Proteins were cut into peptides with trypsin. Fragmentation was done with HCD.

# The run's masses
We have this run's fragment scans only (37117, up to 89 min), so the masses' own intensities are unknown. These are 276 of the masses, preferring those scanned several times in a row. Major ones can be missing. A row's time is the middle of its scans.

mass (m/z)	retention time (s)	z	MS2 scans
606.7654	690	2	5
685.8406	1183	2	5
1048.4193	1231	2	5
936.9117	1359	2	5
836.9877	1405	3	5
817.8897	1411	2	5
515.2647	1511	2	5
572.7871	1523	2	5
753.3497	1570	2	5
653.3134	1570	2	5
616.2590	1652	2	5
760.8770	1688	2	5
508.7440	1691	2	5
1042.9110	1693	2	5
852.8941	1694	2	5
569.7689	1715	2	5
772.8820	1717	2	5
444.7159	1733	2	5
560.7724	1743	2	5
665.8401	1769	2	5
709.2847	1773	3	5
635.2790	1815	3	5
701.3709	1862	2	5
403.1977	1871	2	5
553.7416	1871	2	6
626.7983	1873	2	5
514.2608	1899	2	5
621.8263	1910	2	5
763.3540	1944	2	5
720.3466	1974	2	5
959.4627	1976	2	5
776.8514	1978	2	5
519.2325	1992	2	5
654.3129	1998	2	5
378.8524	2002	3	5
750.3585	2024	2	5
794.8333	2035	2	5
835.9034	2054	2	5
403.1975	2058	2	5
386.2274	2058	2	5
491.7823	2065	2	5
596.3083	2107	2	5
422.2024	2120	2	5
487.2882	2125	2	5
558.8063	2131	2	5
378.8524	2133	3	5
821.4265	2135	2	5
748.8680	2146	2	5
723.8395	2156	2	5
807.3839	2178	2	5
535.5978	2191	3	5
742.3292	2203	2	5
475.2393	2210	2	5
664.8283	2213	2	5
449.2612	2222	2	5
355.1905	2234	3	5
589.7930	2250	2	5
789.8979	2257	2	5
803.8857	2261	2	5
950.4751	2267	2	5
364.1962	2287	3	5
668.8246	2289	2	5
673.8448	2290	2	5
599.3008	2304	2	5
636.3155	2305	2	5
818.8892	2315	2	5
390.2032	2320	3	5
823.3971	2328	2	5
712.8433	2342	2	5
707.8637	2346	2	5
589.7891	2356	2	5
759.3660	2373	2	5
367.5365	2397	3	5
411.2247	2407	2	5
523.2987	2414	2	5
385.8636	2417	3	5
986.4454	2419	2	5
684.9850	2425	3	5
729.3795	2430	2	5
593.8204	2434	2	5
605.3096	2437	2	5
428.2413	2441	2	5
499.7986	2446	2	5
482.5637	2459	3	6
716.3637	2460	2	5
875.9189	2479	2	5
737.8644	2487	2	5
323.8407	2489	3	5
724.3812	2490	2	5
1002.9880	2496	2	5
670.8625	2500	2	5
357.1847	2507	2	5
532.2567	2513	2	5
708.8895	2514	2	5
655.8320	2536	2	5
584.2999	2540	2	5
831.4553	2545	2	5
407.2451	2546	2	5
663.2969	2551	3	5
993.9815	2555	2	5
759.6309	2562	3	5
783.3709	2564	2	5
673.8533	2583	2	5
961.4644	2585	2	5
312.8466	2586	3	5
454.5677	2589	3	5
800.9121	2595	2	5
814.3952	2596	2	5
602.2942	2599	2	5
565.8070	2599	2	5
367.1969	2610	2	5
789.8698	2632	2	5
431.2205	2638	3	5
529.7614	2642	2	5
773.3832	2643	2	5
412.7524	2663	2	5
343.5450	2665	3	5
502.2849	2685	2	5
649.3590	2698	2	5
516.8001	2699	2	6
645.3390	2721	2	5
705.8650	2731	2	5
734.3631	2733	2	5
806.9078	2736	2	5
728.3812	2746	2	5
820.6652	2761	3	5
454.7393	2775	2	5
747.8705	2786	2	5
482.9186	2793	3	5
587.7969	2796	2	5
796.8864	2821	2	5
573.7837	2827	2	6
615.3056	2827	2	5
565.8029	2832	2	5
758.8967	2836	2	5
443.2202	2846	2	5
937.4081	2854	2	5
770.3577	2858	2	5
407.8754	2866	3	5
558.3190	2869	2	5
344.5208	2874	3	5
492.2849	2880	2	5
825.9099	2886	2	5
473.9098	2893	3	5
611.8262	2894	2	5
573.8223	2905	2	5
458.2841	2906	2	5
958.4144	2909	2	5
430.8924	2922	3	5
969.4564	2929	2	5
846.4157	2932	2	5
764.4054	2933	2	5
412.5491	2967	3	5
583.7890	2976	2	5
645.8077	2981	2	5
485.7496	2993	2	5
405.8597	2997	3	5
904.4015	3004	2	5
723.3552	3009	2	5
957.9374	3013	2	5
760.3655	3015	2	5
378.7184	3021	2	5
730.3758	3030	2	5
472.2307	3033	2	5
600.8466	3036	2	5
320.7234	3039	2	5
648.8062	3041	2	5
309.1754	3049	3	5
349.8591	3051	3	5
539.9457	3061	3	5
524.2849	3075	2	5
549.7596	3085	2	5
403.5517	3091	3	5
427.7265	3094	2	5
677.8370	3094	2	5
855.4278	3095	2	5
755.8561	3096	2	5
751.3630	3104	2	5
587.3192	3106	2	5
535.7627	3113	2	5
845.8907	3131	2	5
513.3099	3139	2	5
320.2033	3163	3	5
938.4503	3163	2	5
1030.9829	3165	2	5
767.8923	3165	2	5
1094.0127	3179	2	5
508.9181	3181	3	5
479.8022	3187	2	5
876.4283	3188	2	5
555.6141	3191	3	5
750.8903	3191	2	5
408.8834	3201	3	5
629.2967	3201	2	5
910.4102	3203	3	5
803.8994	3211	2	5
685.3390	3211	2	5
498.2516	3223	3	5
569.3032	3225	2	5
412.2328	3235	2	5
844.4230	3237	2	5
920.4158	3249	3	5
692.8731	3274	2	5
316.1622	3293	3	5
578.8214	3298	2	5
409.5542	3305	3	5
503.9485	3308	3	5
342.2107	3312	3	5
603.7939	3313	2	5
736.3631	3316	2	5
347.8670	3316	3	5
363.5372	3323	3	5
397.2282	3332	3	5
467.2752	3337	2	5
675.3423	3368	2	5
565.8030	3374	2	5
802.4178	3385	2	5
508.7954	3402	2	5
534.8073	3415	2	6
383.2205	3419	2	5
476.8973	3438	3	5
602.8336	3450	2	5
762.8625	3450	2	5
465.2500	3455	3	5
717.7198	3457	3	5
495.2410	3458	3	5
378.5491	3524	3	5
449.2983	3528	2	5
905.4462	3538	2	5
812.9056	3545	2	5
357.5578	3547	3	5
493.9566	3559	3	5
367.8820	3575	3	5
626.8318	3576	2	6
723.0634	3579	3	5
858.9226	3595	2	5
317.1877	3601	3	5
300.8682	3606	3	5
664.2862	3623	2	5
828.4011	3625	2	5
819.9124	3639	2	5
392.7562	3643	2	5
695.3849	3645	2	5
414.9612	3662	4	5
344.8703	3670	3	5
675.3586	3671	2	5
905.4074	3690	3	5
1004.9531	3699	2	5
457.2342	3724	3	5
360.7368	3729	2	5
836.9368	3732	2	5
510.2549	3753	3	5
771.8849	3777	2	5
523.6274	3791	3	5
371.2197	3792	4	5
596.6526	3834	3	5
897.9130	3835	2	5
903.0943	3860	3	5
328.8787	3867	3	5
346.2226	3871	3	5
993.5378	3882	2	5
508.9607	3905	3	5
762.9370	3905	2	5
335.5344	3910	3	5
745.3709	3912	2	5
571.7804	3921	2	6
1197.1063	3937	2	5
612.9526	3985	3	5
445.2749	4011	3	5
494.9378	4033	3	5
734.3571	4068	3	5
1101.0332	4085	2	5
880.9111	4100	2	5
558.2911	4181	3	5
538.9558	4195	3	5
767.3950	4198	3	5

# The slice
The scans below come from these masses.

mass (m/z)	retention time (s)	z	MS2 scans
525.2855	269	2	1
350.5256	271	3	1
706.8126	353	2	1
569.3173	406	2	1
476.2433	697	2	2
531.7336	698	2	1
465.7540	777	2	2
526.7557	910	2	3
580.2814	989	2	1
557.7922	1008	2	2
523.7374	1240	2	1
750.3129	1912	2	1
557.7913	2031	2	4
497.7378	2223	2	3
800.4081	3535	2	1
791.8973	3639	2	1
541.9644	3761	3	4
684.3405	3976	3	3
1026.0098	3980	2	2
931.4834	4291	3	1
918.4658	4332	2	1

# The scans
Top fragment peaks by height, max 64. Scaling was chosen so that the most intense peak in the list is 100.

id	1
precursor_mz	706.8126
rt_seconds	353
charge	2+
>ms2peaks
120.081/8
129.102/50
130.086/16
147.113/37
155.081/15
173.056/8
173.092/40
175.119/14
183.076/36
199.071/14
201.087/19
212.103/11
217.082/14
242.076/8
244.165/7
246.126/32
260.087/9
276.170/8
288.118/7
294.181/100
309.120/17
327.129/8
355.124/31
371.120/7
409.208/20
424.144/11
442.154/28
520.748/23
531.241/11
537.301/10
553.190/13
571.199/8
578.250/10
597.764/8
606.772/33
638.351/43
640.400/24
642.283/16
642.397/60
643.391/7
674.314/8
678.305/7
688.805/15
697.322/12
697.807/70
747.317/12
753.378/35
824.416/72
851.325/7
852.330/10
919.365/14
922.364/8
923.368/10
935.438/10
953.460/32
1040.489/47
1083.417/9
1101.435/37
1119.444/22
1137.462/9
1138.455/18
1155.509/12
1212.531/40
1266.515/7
Leading candidate: EAGDSEADTKDFK (99%)
Assignments: immonium F (120.081) | y1-H2O (129.102) | y1-NH3 (130.086) | y1 (147.113) | int GD (173.056) | a2 (173.092) | b2-H2O (183.076) | int SE-H2O (199.071) | b2 (201.087) | int SE (217.082) | int GDS-H2O (242.076) | int GDS (260.087) | y2-H2O (276.170) | int SEA (288.118) | y2 (294.181) | b4-H2O (355.124) | y3 (409.208) | b5-H2O (442.154) | y9++ (520.748) | y4 (537.301) | b6-H2O (571.199) | y11-H2O++ (597.764) | y11++ (606.772) | y5 (638.351) | parent-H2O++ (697.807) | y6 (753.378) | y7 (824.416) | y8-H2O (935.438) | y8 (953.460) | y9 (1040.489) | b11-H2O (1101.435) | b11 (1119.444) | y10 (1155.509) | y11 (1212.531) | b12 (1266.515)

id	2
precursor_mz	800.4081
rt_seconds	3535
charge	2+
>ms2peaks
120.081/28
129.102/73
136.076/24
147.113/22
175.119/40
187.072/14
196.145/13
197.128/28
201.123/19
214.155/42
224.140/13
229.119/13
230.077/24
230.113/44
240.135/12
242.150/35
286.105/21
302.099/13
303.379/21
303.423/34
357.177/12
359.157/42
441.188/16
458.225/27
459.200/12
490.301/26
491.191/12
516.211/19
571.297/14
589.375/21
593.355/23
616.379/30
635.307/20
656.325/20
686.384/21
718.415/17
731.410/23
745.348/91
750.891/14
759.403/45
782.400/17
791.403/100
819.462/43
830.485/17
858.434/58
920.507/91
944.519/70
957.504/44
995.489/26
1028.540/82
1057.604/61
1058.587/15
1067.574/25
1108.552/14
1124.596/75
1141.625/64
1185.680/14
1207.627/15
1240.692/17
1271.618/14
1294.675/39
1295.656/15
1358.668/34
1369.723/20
Leading candidate: QLSM(+15.99)GFTTEVTLTR (99%)
Assignments: immonium F (120.081) | y1 (175.119) | a2 (214.155) | b2-H2O (224.140) | b2 (242.150) | y4 (490.301) | b5-NH3 (516.211) | y5 (589.375) | y6 (718.415) | parent-H2O++ (791.403) | y7 (819.462) | y8 (920.507) | y9 (1067.574) | y10 (1124.596) | y11-CH4SO (1207.627) | y11 (1271.618) | y12-CH4SO (1294.675) | y12 (1358.668)

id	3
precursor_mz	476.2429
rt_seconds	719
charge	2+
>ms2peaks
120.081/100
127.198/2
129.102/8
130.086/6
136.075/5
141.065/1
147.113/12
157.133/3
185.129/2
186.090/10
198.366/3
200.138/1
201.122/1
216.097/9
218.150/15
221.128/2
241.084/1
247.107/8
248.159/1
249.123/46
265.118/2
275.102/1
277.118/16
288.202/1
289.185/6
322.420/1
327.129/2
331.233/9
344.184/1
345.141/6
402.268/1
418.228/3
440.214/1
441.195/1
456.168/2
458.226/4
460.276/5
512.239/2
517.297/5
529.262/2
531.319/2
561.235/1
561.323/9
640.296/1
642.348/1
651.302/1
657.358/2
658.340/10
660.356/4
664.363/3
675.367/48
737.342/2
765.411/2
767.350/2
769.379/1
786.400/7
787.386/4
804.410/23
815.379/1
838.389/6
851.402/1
Leading candidate: FENTELAK (99%)
Assignments: immonium F (120.081) | y1-H2O (129.102) | y1-NH3 (130.086) | y1 (147.113) | int LA-CO (157.133) | int LA (185.129) | y2-H2O (200.138) | y2-NH3 (201.122) | int NT (216.097) | y2 (218.150) | a2 (249.123) | b2 (277.118) | int ENT-H2O (327.129) | y3 (331.233) | int TEL (344.184) | int ENT (345.141) | int NTEL (458.226) | y4 (460.276) | y5 (561.323) | y6-H2O (657.358) | y6-NH3 (658.340) | y6 (675.367) | y7-H2O (786.400) | y7-NH3 (787.386) | y7 (804.410)
Probably mixed in: ANTFVAEAK (2+, m/z 475.75): y4 (418.228) | y5 (517.297) | y6 (664.363) | y7 (765.411)

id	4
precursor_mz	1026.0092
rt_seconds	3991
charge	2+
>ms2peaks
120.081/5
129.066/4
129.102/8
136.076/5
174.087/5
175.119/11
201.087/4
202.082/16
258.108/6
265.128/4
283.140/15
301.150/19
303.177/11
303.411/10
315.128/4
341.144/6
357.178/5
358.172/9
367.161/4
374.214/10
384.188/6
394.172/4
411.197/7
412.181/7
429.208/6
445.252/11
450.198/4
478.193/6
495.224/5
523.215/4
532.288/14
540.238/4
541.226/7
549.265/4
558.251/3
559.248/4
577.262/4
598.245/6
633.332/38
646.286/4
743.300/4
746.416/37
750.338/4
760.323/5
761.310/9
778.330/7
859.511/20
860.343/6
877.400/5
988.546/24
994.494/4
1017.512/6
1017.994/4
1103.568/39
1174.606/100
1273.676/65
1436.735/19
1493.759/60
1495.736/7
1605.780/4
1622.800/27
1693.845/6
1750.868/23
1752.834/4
Leading candidate: NSVGAEGYVADEIITSAAGAR (99%)
Assignments: int GA (129.066) | immonium Y (136.076) | a2 (174.087) | y1 (175.119) | int AE (201.087) | b2 (202.082) | int GAE (258.108) | b3-H2O (283.140) | b3 (301.150) | y3 (303.177) | int GAEG (315.128) | b4-NH3 (341.144) | int VGAE (357.178) | b4 (358.172) | y4 (374.214) | b5-H2O (411.197) | b5-NH3 (412.181) | b5 (429.208) | y5 (445.252) | y6 (532.288) | b6-H2O (540.238) | b6-NH3 (541.226) | b6 (558.251) | b7-NH3 (598.245) | y7 (633.332) | y8 (746.416) | a8 (750.338) | b8-H2O (760.323) | b8-NH3 (761.310) | b8 (778.330) | b9 (877.400) | y10 (988.546) | y11 (1103.568) | y12 (1174.606) | y13 (1273.676) | y14 (1436.735) | y15 (1493.759) | y16-NH3 (1605.780) | y16 (1622.800) | y17 (1693.845) | y18 (1750.868)

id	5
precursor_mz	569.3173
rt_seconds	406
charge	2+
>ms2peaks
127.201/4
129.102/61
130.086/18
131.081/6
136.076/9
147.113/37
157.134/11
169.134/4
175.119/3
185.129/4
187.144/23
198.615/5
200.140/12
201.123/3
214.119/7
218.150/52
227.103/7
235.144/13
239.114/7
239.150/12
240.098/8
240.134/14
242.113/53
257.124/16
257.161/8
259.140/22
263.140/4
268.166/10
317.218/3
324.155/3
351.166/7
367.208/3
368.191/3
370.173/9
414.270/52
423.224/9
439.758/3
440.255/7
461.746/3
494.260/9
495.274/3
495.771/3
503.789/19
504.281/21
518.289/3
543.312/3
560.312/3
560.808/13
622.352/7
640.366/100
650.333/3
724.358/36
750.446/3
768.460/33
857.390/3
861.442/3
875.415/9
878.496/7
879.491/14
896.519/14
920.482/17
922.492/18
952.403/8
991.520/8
Leading candidate: (+42.01)-AQQKPEPVAK (99%)
Assignments: y1-H2O (129.102) | y1-NH3 (130.086) | y1 (147.113) | y2-H2O (200.140) | y2-NH3 (201.123) | a2 (214.119) | y2 (218.150) | int PE (227.103) | b2 (242.113) | int QQ (257.124) | int QK (257.161) | int PVA (268.166) | y3 (317.218) | int PEP (324.155) | b3 (370.173) | y4 (414.270) | int PEPV (423.224) | y8-H2O++ (439.758) | y8-NH3++ (440.255) | int PEPVA (494.260) | y9-H2O++ (503.789) | y9-NH3++ (504.281) | y5 (543.312) | parent-H2O++ (560.312) | parent-NH3++ (560.808) | y6-H2O (622.352) | y6 (640.366) | b6 (724.358) | y7-H2O (750.446) | y7 (768.460) | y8-NH3 (879.491) | y8 (896.519) | b8 (920.482) | b9 (991.520)

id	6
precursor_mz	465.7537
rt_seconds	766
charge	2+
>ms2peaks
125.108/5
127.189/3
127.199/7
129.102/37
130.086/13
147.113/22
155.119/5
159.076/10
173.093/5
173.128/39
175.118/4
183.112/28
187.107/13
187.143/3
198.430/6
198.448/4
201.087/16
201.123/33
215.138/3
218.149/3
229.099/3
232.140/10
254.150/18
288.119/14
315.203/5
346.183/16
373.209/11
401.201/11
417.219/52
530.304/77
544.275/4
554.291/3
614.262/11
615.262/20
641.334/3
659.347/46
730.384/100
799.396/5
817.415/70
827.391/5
Leading candidate: LSAELANGR (50%); LSAEIANGR (50%)
I/L variants: identical fragment masses.
Assignments (best match): int SA (159.076) | int AE-CO (173.093) | a2 (173.128) | y1 (175.118) | b2-H2O (183.112) | int AE (201.087) | b2 (201.123) | y2 (232.140) | b3-H2O (254.150) | int SAE (288.119) | y3 (346.183) | a4 (373.209) | b4 (401.201) | y4 (417.219) | y5 (530.304) | y6-H2O (641.334) | y6 (659.347) | y7 (730.384) | y8 (817.415)

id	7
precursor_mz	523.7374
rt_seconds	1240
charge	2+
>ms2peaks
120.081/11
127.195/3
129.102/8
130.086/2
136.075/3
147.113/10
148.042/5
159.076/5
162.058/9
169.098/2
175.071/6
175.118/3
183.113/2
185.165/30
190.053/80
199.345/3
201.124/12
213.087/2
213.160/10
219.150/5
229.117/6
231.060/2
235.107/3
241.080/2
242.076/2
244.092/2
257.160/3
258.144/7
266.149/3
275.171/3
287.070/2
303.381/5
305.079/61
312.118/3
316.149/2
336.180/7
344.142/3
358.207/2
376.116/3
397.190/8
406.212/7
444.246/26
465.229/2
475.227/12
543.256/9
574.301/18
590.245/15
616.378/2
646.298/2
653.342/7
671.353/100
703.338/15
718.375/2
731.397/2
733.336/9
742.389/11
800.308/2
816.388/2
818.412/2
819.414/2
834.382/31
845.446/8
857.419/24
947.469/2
Leading candidate: (+42.01)-M(+15.99)DAPPAMQK (99%)
Assignments: y1-H2O (129.102) | y1-NH3 (130.086) | y1 (147.113) | a1 (162.058) | int AP (169.098) | b1 (190.053) | b2-CH4SO (241.080) | y2-H2O (257.160) | y2-NH3 (258.144) | int APP (266.149) | y2 (275.171) | b2-H2O (287.070) | b2 (305.079) | b3-CH4SO (312.118) | y6++ (336.180) | b3 (376.116) | int PPAM (397.190) | y3 (406.212) | y5 (574.301) | y6 (671.353) | y7 (742.389) | y8 (857.419)

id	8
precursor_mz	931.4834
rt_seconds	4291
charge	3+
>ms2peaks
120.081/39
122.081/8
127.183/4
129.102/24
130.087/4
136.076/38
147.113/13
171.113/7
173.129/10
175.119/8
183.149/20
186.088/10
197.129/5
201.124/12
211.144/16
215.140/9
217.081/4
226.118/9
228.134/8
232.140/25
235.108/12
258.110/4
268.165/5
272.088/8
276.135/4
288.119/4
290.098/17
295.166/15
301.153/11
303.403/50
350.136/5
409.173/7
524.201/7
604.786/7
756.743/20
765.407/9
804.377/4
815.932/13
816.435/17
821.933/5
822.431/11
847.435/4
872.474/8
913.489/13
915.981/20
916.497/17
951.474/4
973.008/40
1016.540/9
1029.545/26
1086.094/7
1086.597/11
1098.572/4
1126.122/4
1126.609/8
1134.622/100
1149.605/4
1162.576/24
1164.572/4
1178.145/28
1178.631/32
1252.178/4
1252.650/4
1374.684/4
Leading candidate: unassigned

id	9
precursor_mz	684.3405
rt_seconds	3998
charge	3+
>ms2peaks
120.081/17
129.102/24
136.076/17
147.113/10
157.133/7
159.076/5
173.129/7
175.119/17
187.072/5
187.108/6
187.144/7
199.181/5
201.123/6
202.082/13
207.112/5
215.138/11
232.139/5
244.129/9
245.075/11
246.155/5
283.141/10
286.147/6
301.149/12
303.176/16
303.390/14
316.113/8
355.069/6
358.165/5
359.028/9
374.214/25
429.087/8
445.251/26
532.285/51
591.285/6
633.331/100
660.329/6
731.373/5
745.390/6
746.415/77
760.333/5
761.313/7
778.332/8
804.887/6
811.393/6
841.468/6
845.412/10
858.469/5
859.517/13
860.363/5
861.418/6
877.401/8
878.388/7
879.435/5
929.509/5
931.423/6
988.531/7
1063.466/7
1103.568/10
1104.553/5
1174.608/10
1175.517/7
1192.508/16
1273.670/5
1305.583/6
The same neutral mass as scan 4, at another charge and at about the same time. The peaks in common include scan 4's y5, y6, y7, y8, y10, y11, y12 and y13.
Leading candidate: NSVGAEGYVADEIITSAAGAR (99%)
Assignments: immonium Y (136.076) | int SA (159.076) | y1 (175.119) | int EG (187.072) | int SV (187.108) | int IT-CO (187.144) | b2 (202.082) | int IT (215.138) | int SVG (244.129) | int DE (245.075) | y2 (246.155) | b3-H2O (283.141) | y3-NH3 (286.147) | b3 (301.149) | y3 (303.176) | int ADE (316.113) | y4 (374.214) | y5 (445.251) | y6 (532.285) | y7 (633.331) | y8 (746.415) | b8-H2O (760.333) | b8-NH3 (761.313) | b8 (778.332) | b9 (877.401) | b10-NH3 (931.423) | y10 (988.531) | b11 (1063.466) | y11 (1103.568) | y12 (1174.608) | b12 (1192.508) | y13 (1273.670) | b13 (1305.583)

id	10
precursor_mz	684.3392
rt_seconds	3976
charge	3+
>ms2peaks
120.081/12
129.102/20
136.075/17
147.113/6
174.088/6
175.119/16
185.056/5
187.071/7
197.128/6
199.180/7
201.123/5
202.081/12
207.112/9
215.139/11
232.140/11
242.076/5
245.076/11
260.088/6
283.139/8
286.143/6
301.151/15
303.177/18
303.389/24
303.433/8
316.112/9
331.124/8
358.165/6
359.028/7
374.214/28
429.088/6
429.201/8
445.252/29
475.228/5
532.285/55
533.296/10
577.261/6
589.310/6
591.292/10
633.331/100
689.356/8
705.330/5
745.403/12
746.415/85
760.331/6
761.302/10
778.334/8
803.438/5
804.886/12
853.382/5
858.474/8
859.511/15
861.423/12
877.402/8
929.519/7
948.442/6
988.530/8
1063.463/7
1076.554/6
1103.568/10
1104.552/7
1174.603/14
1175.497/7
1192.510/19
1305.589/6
Same precursor as scan 9 and at about the same time. The peaks in common include that scan's y4, y5, y6, y7, y8, y10, y11 and y12.
Leading candidate: NSVGAEGYVADEIITSAAGAR (99%)
Assignments: immonium Y (136.075) | a2 (174.088) | y1 (175.119) | b2-NH3 (185.056) | int EG (187.071) | int IT-H2O (197.128) | b2 (202.081) | int IT (215.139) | int DE (245.076) | b3-H2O (283.139) | b3 (301.151) | y3 (303.177) | int ADE (316.112) | y4 (374.214) | int ADEI (429.201) | y5 (445.252) | y6 (532.285) | y7 (633.331) | y8 (746.415) | b8-H2O (760.331) | b8-NH3 (761.302) | b8 (778.334) | b9 (877.402) | b10 (948.442) | y10 (988.530) | b11 (1063.463) | y11 (1103.568) | y12 (1174.603) | b12-NH3 (1175.497) | b12 (1192.510) | b13 (1305.589)

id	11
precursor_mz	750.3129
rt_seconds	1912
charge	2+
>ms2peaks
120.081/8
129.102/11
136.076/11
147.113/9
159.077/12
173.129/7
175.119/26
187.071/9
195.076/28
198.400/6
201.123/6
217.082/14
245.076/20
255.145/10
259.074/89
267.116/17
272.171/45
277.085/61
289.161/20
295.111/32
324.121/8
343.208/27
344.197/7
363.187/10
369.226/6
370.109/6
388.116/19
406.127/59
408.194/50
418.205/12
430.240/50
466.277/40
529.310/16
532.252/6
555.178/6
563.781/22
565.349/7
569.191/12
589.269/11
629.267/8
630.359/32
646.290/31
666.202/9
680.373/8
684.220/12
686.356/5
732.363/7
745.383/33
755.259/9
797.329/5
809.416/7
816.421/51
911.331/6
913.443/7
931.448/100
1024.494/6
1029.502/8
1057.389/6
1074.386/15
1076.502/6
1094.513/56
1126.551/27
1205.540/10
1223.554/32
Leading candidate: (+42.01)-SM(+15.99)EYDADTVSAPR (90%)
Assignments: immonium Y (136.076) | int SA (159.077) | int TV-CO (173.129) | y1 (175.119) | int DA (187.071) | int TV (201.123) | int DT (217.082) | y2-NH3 (255.145) | b2-H2O (259.074) | y2 (272.171) | b2 (277.085) | y3 (343.208) | b3-H2O (388.116) | b3 (406.127) | y4 (430.240) | y5 (529.310) | int M(+15.99)EYD (555.178) | b4 (569.191) | y6 (630.359) | b5-H2O (666.202) | b5 (684.220) | y7 (745.383) | b6 (755.259) | y8 (816.421) | y9-H2O (913.443) | y9 (931.448) | y10-H2O (1076.502) | y10 (1094.513) | y11-H2O (1205.540) | y11 (1223.554)

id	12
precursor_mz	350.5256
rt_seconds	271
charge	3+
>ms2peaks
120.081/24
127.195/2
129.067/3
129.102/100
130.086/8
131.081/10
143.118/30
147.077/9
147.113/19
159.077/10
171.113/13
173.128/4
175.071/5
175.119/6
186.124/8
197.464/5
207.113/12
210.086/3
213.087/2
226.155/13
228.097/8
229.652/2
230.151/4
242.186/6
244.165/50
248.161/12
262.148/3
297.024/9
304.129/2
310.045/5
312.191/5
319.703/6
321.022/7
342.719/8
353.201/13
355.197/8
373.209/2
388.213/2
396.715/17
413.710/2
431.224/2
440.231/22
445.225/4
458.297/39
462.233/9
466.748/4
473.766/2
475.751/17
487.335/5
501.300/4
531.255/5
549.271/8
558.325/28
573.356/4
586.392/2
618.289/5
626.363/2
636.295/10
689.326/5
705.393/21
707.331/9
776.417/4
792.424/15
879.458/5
Leading candidate: VASSFGKEPK (99%)
Assignments: immonium F (120.081) | y1-H2O (129.102) | y1-NH3 (130.086) | int AS-CO (131.081) | a2 (143.118) | int SS-CO (147.077) | y1 (147.113) | int AS (159.077) | b2 (171.113) | int SS (175.071) | int GK (186.124) | y2-H2O (226.155) | a3 (230.151) | y2 (244.165) | y6++ (353.201) | y3-H2O (355.197) | y3 (373.209) | y7++ (396.715) | y8-H2O++ (431.224) | y8++ (440.231) | int FGKE (462.233) | y9-H2O++ (466.748) | y9++ (475.751) | y4 (501.300) | b6-H2O (531.255) | b6 (549.271) | y5 (558.325) | y6 (705.393) | y7 (792.424) | y8 (879.458)

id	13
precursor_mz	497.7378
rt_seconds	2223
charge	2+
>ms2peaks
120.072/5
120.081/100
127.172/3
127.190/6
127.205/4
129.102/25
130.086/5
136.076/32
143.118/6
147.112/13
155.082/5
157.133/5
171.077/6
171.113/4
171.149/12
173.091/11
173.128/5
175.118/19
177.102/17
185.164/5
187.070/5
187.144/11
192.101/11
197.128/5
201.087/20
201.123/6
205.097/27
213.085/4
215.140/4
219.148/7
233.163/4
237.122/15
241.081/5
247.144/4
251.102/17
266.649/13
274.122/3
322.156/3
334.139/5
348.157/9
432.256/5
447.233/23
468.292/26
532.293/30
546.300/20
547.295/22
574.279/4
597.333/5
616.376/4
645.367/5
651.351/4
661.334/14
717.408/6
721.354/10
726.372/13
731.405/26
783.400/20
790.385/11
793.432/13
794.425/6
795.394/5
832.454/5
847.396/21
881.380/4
Leading candidate: FGEDNKER (90%)
Assignments: immonium F (120.081) | y1 (175.118) | a2 (177.102) | b2 (205.097) | y5-H2O++ (322.156) | b3 (334.139) | y3 (432.256) | y4 (546.300) | y5 (661.334) | y6 (790.385) | y7 (847.396)

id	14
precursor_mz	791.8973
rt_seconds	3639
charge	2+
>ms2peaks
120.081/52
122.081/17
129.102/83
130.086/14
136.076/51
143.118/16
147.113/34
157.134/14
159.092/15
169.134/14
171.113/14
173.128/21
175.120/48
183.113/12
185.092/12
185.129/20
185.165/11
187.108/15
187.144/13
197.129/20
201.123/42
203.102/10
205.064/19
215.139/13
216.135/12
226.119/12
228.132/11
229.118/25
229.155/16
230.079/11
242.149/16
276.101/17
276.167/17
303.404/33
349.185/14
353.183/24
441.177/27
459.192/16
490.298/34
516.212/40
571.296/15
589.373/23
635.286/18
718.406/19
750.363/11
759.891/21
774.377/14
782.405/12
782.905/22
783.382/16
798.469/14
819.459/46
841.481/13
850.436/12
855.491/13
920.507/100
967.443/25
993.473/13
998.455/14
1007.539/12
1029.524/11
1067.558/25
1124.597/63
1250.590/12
Relative to scan 2, the neutral mass is about 17.02 Da lighter. Shared peaks include that scan's y1, y4, y5, y6, y7, y8 and y10.
Leading candidate: (-17.03)-QLSM(+15.99)GFTTEVTLTR (99%)
Assignments: immonium F (120.081) | y1 (175.120) | a2 (197.129) | y2 (276.167) | b4-H2O (441.177) | b4 (459.192) | y4 (490.298) | b5 (516.212) | y5 (589.373) | y6 (718.406) | parent-CH4SO++ (759.891) | parent-NH3++ (783.382) | y7 (819.459) | y8 (920.507) | y10 (1124.597)

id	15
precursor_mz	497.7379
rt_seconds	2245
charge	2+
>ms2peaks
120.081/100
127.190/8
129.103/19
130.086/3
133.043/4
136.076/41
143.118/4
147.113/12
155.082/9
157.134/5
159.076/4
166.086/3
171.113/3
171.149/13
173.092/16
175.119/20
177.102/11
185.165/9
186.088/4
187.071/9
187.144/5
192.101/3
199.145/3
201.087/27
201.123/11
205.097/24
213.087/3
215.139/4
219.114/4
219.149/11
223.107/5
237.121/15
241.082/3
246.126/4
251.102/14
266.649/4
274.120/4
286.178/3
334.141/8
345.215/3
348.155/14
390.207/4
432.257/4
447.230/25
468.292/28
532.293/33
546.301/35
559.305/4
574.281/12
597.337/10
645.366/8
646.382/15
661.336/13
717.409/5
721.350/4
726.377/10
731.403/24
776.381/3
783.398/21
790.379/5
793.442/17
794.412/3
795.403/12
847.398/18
Same precursor as scan 13 and at about the same time. Recurring here: scan 13's b2, b3, y1, y3, y4, y5, y6 and y7.
Leading candidate: FGEDNKER (90%)
Assignments: immonium F (120.081) | y1 (175.119) | a2 (177.102) | b2 (205.097) | b3 (334.141) | y3 (432.257) | y4 (546.301) | y5 (661.336) | y6 (790.379) | y7 (847.398)

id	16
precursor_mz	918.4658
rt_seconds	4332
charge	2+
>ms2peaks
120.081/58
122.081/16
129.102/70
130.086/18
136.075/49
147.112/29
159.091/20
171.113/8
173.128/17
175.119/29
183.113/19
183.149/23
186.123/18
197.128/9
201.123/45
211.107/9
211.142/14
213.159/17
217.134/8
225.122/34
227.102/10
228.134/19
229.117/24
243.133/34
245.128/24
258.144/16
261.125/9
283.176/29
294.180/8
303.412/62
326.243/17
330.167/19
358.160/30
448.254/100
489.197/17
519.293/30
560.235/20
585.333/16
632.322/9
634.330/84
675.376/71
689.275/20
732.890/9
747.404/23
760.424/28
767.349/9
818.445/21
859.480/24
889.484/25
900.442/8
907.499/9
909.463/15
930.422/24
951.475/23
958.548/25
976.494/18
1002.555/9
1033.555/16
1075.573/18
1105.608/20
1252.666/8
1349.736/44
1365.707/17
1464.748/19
Leading candidate: (+42.01)-SLEDPFFVVKEEVQK (90%)
Assignments: immonium F (120.081) | y1-H2O (129.102) | y1-NH3 (130.086) | y1 (147.112) | b2-H2O (225.122) | b2 (243.133) | y2-NH3 (258.144) | int LED (358.160) | int EDPF (489.197) | y5 (632.322) | y11++ (675.376) | y12++ (732.890) | y6 (760.424) | y7 (859.480) | parent-H2O++ (909.463) | y8 (958.548) | y9 (1105.608) | y11 (1349.736) | y12 (1464.748)

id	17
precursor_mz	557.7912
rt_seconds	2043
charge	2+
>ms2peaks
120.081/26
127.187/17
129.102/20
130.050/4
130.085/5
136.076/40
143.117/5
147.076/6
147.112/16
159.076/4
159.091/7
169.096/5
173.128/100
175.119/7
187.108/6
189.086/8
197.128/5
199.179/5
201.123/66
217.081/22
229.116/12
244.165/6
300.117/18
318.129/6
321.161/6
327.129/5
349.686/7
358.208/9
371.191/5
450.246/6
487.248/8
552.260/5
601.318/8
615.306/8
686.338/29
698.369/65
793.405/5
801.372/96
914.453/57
Leading candidate: SLIDAQENPK (99%)
Assignments: y1-H2O (129.102) | y1-NH3 (130.085) | y1 (147.112) | a2 (173.128) | b2 (201.123) | int ID (229.116) | y2 (244.165) | y3 (358.208) | y4 (487.248) | y5 (615.306) | y6 (686.338) | y7 (801.372) | y8 (914.453)

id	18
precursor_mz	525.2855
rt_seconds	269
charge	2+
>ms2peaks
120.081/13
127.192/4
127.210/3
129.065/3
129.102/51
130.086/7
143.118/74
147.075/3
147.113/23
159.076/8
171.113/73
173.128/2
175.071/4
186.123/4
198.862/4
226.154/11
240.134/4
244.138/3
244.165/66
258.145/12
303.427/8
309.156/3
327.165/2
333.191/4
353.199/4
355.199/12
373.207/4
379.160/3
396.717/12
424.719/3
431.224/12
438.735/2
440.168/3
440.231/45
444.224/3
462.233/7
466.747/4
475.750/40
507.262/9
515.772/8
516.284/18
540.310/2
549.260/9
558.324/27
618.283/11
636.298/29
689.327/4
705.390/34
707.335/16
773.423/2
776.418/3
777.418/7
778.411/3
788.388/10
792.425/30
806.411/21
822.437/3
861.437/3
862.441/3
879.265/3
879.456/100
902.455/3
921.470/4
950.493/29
The same neutral mass as scan 12, in a different charge state and at about the same time. Shared peaks include scan 12's y5, y6, y6++, y7, y7++, y8, y8++ and y9++.
Leading candidate: VASSFGKEPK (99%)
Assignments: immonium F (120.081) | y1-H2O (129.102) | y1-NH3 (130.086) | a2 (143.118) | int SS-CO (147.075) | y1 (147.113) | int AS (159.076) | b2 (171.113) | int SS (175.071) | int GK (186.123) | y2-H2O (226.154) | b3-H2O (240.134) | y2 (244.165) | b3 (258.145) | b4-H2O (327.165) | int FGK (333.191) | y6++ (353.199) | y3-H2O (355.199) | y3 (373.207) | int SSFG (379.160) | y7++ (396.717) | y8-H2O++ (431.224) | y8++ (440.231) | int FGKE (462.233) | y9-H2O++ (466.747) | y9++ (475.750) | parent-H2O++ (516.284) | y5-H2O (540.310) | b6 (549.260) | y5 (558.324) | y6 (705.390) | a8 (778.411) | b8-H2O (788.388) | y7 (792.425) | b8 (806.411) | y8-H2O (861.437) | y8-H2O isotope (862.441) | y8 (879.456) | y9 (950.493)

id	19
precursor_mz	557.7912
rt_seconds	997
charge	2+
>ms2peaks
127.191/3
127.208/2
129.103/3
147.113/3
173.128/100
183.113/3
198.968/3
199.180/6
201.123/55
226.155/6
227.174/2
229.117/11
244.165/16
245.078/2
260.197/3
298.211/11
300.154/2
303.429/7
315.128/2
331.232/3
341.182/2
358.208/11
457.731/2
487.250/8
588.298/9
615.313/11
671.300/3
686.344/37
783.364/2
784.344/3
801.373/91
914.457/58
Same precursor as scan 17, but 17 min earlier. The peaks in common include scan 17's y1, y2, y3, y4, y5, y6, y7 and y8.
Leading candidate: SLIDAQENPK (99%)
Assignments: y1-H2O (129.103) | y1 (147.113) | a2 (173.128) | b2-H2O (183.113) | int LI-CO (199.180) | b2 (201.123) | y2-H2O (226.155) | int LI (227.174) | int ID (229.117) | y2 (244.165) | int IDA (300.154) | int DAQ (315.128) | y3-NH3 (341.182) | y3 (358.208) | y8++ (457.731) | y4 (487.250) | y5 (615.313) | y6 (686.344) | y7-H2O (783.364) | y7-NH3 (784.344) | y7 (801.373) | y8 (914.457)

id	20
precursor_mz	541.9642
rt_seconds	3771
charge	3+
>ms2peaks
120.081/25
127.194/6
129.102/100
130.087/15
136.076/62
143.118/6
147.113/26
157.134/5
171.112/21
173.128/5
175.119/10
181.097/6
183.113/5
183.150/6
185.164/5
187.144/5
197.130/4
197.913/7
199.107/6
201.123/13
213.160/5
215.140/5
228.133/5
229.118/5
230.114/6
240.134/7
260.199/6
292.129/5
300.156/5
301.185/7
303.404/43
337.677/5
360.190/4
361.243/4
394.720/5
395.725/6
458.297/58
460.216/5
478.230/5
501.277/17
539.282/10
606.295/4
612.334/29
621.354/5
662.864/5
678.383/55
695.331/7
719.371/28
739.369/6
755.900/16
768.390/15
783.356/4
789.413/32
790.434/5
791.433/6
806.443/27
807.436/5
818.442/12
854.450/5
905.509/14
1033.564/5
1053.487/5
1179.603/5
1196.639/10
Leading candidate: LGEKYQVQGYPTLK (99%)
Assignments: y1-H2O (129.102) | y1-NH3 (130.087) | immonium Y (136.076) | a2 (143.118) | y1 (147.113) | b2 (171.112) | int PT-H2O (181.097) | int TL-CO (187.144) | int TL-H2O (197.130) | int PT (199.107) | int TL (215.140) | int QV (228.133) | y2 (260.199) | int YQ (292.129) | b3 (300.156) | b6++ (360.190) | y3 (361.243) | y7-H2O++ (394.720) | y4 (458.297) | int GEKY (478.230) | y5 (621.354) | y11++ (662.864) | y6 (678.383) | b6 (719.371) | y13++ (755.900) | y7-NH3 (789.413) | y7 (806.443) | b7 (818.442) | y8 (905.509) | y9 (1033.564) | y10-NH3 (1179.603) | y10 (1196.639)

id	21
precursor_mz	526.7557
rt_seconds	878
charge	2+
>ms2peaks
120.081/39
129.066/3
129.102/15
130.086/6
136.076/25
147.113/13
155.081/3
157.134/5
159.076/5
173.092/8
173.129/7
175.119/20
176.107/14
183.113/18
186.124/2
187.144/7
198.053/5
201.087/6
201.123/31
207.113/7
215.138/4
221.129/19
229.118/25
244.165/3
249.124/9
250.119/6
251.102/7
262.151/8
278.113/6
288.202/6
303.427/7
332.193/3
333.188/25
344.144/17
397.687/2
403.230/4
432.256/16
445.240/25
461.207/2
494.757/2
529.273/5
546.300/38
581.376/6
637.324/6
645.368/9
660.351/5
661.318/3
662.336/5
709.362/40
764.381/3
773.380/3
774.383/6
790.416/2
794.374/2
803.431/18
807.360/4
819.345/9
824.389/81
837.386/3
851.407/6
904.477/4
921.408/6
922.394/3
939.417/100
Leading candidate: IDDYNVASR (99%)
Assignments: immonium Y (136.076) | int AS (159.076) | y1 (175.119) | a2 (201.123) | b2 (229.118) | int YN-CO (250.119) | y2 (262.151) | int YN (278.113) | y3 (333.188) | b3 (344.144) | y4 (432.256) | y8-H2O++ (461.207) | y5-NH3 (529.273) | y5 (546.300) | y6 (709.362) | y7-NH3 (807.360) | y7 (824.389) | y8-H2O (921.408) | y8-NH3 (922.394) | y8 (939.417)

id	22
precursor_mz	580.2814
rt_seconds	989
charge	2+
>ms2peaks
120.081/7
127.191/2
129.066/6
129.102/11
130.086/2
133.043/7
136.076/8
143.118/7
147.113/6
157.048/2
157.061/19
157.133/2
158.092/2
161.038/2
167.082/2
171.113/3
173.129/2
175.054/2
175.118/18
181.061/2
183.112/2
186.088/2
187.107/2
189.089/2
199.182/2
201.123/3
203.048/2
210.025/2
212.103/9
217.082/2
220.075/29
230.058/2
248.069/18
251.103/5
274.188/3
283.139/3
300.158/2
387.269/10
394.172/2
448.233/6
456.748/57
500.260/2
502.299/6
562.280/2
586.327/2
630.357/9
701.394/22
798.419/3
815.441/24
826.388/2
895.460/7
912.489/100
Leading candidate: C(+57.02)SPNAQDLVR (99%)
Assignments: a1 (133.043) | y1-NH3 (158.092) | y1 (175.118) | int NA (186.088) | int PN (212.103) | a2 (220.075) | b2-H2O (230.058) | b2 (248.069) | y2 (274.188) | int PNA (283.139) | y3 (387.269) | y8-NH3++ (448.233) | y8++ (456.748) | y9++ (500.260) | y4 (502.299) | y5 (630.357) | y6 (701.394) | y7-NH3 (798.419) | y7 (815.441) | y8-NH3 (895.460) | y8 (912.489)

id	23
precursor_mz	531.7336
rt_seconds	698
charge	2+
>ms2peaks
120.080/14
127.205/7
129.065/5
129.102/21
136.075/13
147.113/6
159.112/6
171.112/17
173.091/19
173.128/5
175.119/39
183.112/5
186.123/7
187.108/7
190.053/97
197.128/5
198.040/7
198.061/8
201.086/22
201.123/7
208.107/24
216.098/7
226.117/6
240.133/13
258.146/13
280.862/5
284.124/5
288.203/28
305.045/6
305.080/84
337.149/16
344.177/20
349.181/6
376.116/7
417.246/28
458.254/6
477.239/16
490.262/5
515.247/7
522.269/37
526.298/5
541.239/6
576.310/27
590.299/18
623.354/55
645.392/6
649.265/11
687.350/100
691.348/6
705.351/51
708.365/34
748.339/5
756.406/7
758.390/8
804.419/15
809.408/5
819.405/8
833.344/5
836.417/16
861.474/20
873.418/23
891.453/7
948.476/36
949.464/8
Relative to scan 7, this peptide measures about 15.99 Da heavier. Shared peaks include scan 7's b1, b2, b3 and y1. Moved by the same mass, divided by the ion's charge: scan 7's y5 to 590.299, y6 to 687.350, y6++ to 344.177, y7 to 758.390, y8 to 873.418.
Leading candidate: (+42.01)-M(+15.99)DAPPAM(+15.99)QK (98%)
Assignments: y1-H2O (129.102) | y1 (147.113) | b1 (190.053) | y2-NH3 (258.146) | int DAP (284.124) | b2 (305.080) | y6++ (344.177) | b3 (376.116) | y5-CH4SO (526.298) | y5 (590.299) | y6-CH4SO (623.354) | y6 (687.350) | y7 (758.390) | y8 (873.418)
Probably mixed in: LGSVEVQSSR (2+, m/z 531.28): b2 (171.112) | y1 (175.119) | y3 (349.181) | y4 (477.239) | y5 (576.310) | y6 (705.351) | y7 (804.419) | y8 (891.453) | y9 (948.476)

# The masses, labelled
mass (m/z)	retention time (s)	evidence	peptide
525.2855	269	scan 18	VASSFGKEPK
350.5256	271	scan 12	VASSFGKEPK
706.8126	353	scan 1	EAGDSEADTKDFK
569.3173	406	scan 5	(+42.01)-AQQKPEPVAK
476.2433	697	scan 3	FENTELAK
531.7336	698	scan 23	(+42.01)-M(+15.99)DAPPAM(+15.99)QK
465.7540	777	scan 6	LSAELANGR (I or L uncertain)
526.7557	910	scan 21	IDDYNVASR
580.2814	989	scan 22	C(+57.02)SPNAQDLVR
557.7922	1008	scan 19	SLIDAQENPK
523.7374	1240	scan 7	(+42.01)-M(+15.99)DAPPAMQK
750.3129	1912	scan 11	(+42.01)-SM(+15.99)EYDADTVSAPR
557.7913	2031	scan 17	SLIDAQENPK
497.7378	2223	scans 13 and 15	FGEDNKER
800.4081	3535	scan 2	QLSM(+15.99)GFTTEVTLTR
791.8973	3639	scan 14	(-17.03)-QLSM(+15.99)GFTTEVTLTR
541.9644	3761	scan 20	LGEKYQVQGYPTLK
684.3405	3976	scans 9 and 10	NSVGAEGYVADEIITSAAGAR
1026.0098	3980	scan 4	NSVGAEGYVADEIITSAAGAR
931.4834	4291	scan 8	unknown
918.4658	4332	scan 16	(+42.01)-SLEDPFFVVKEEVQK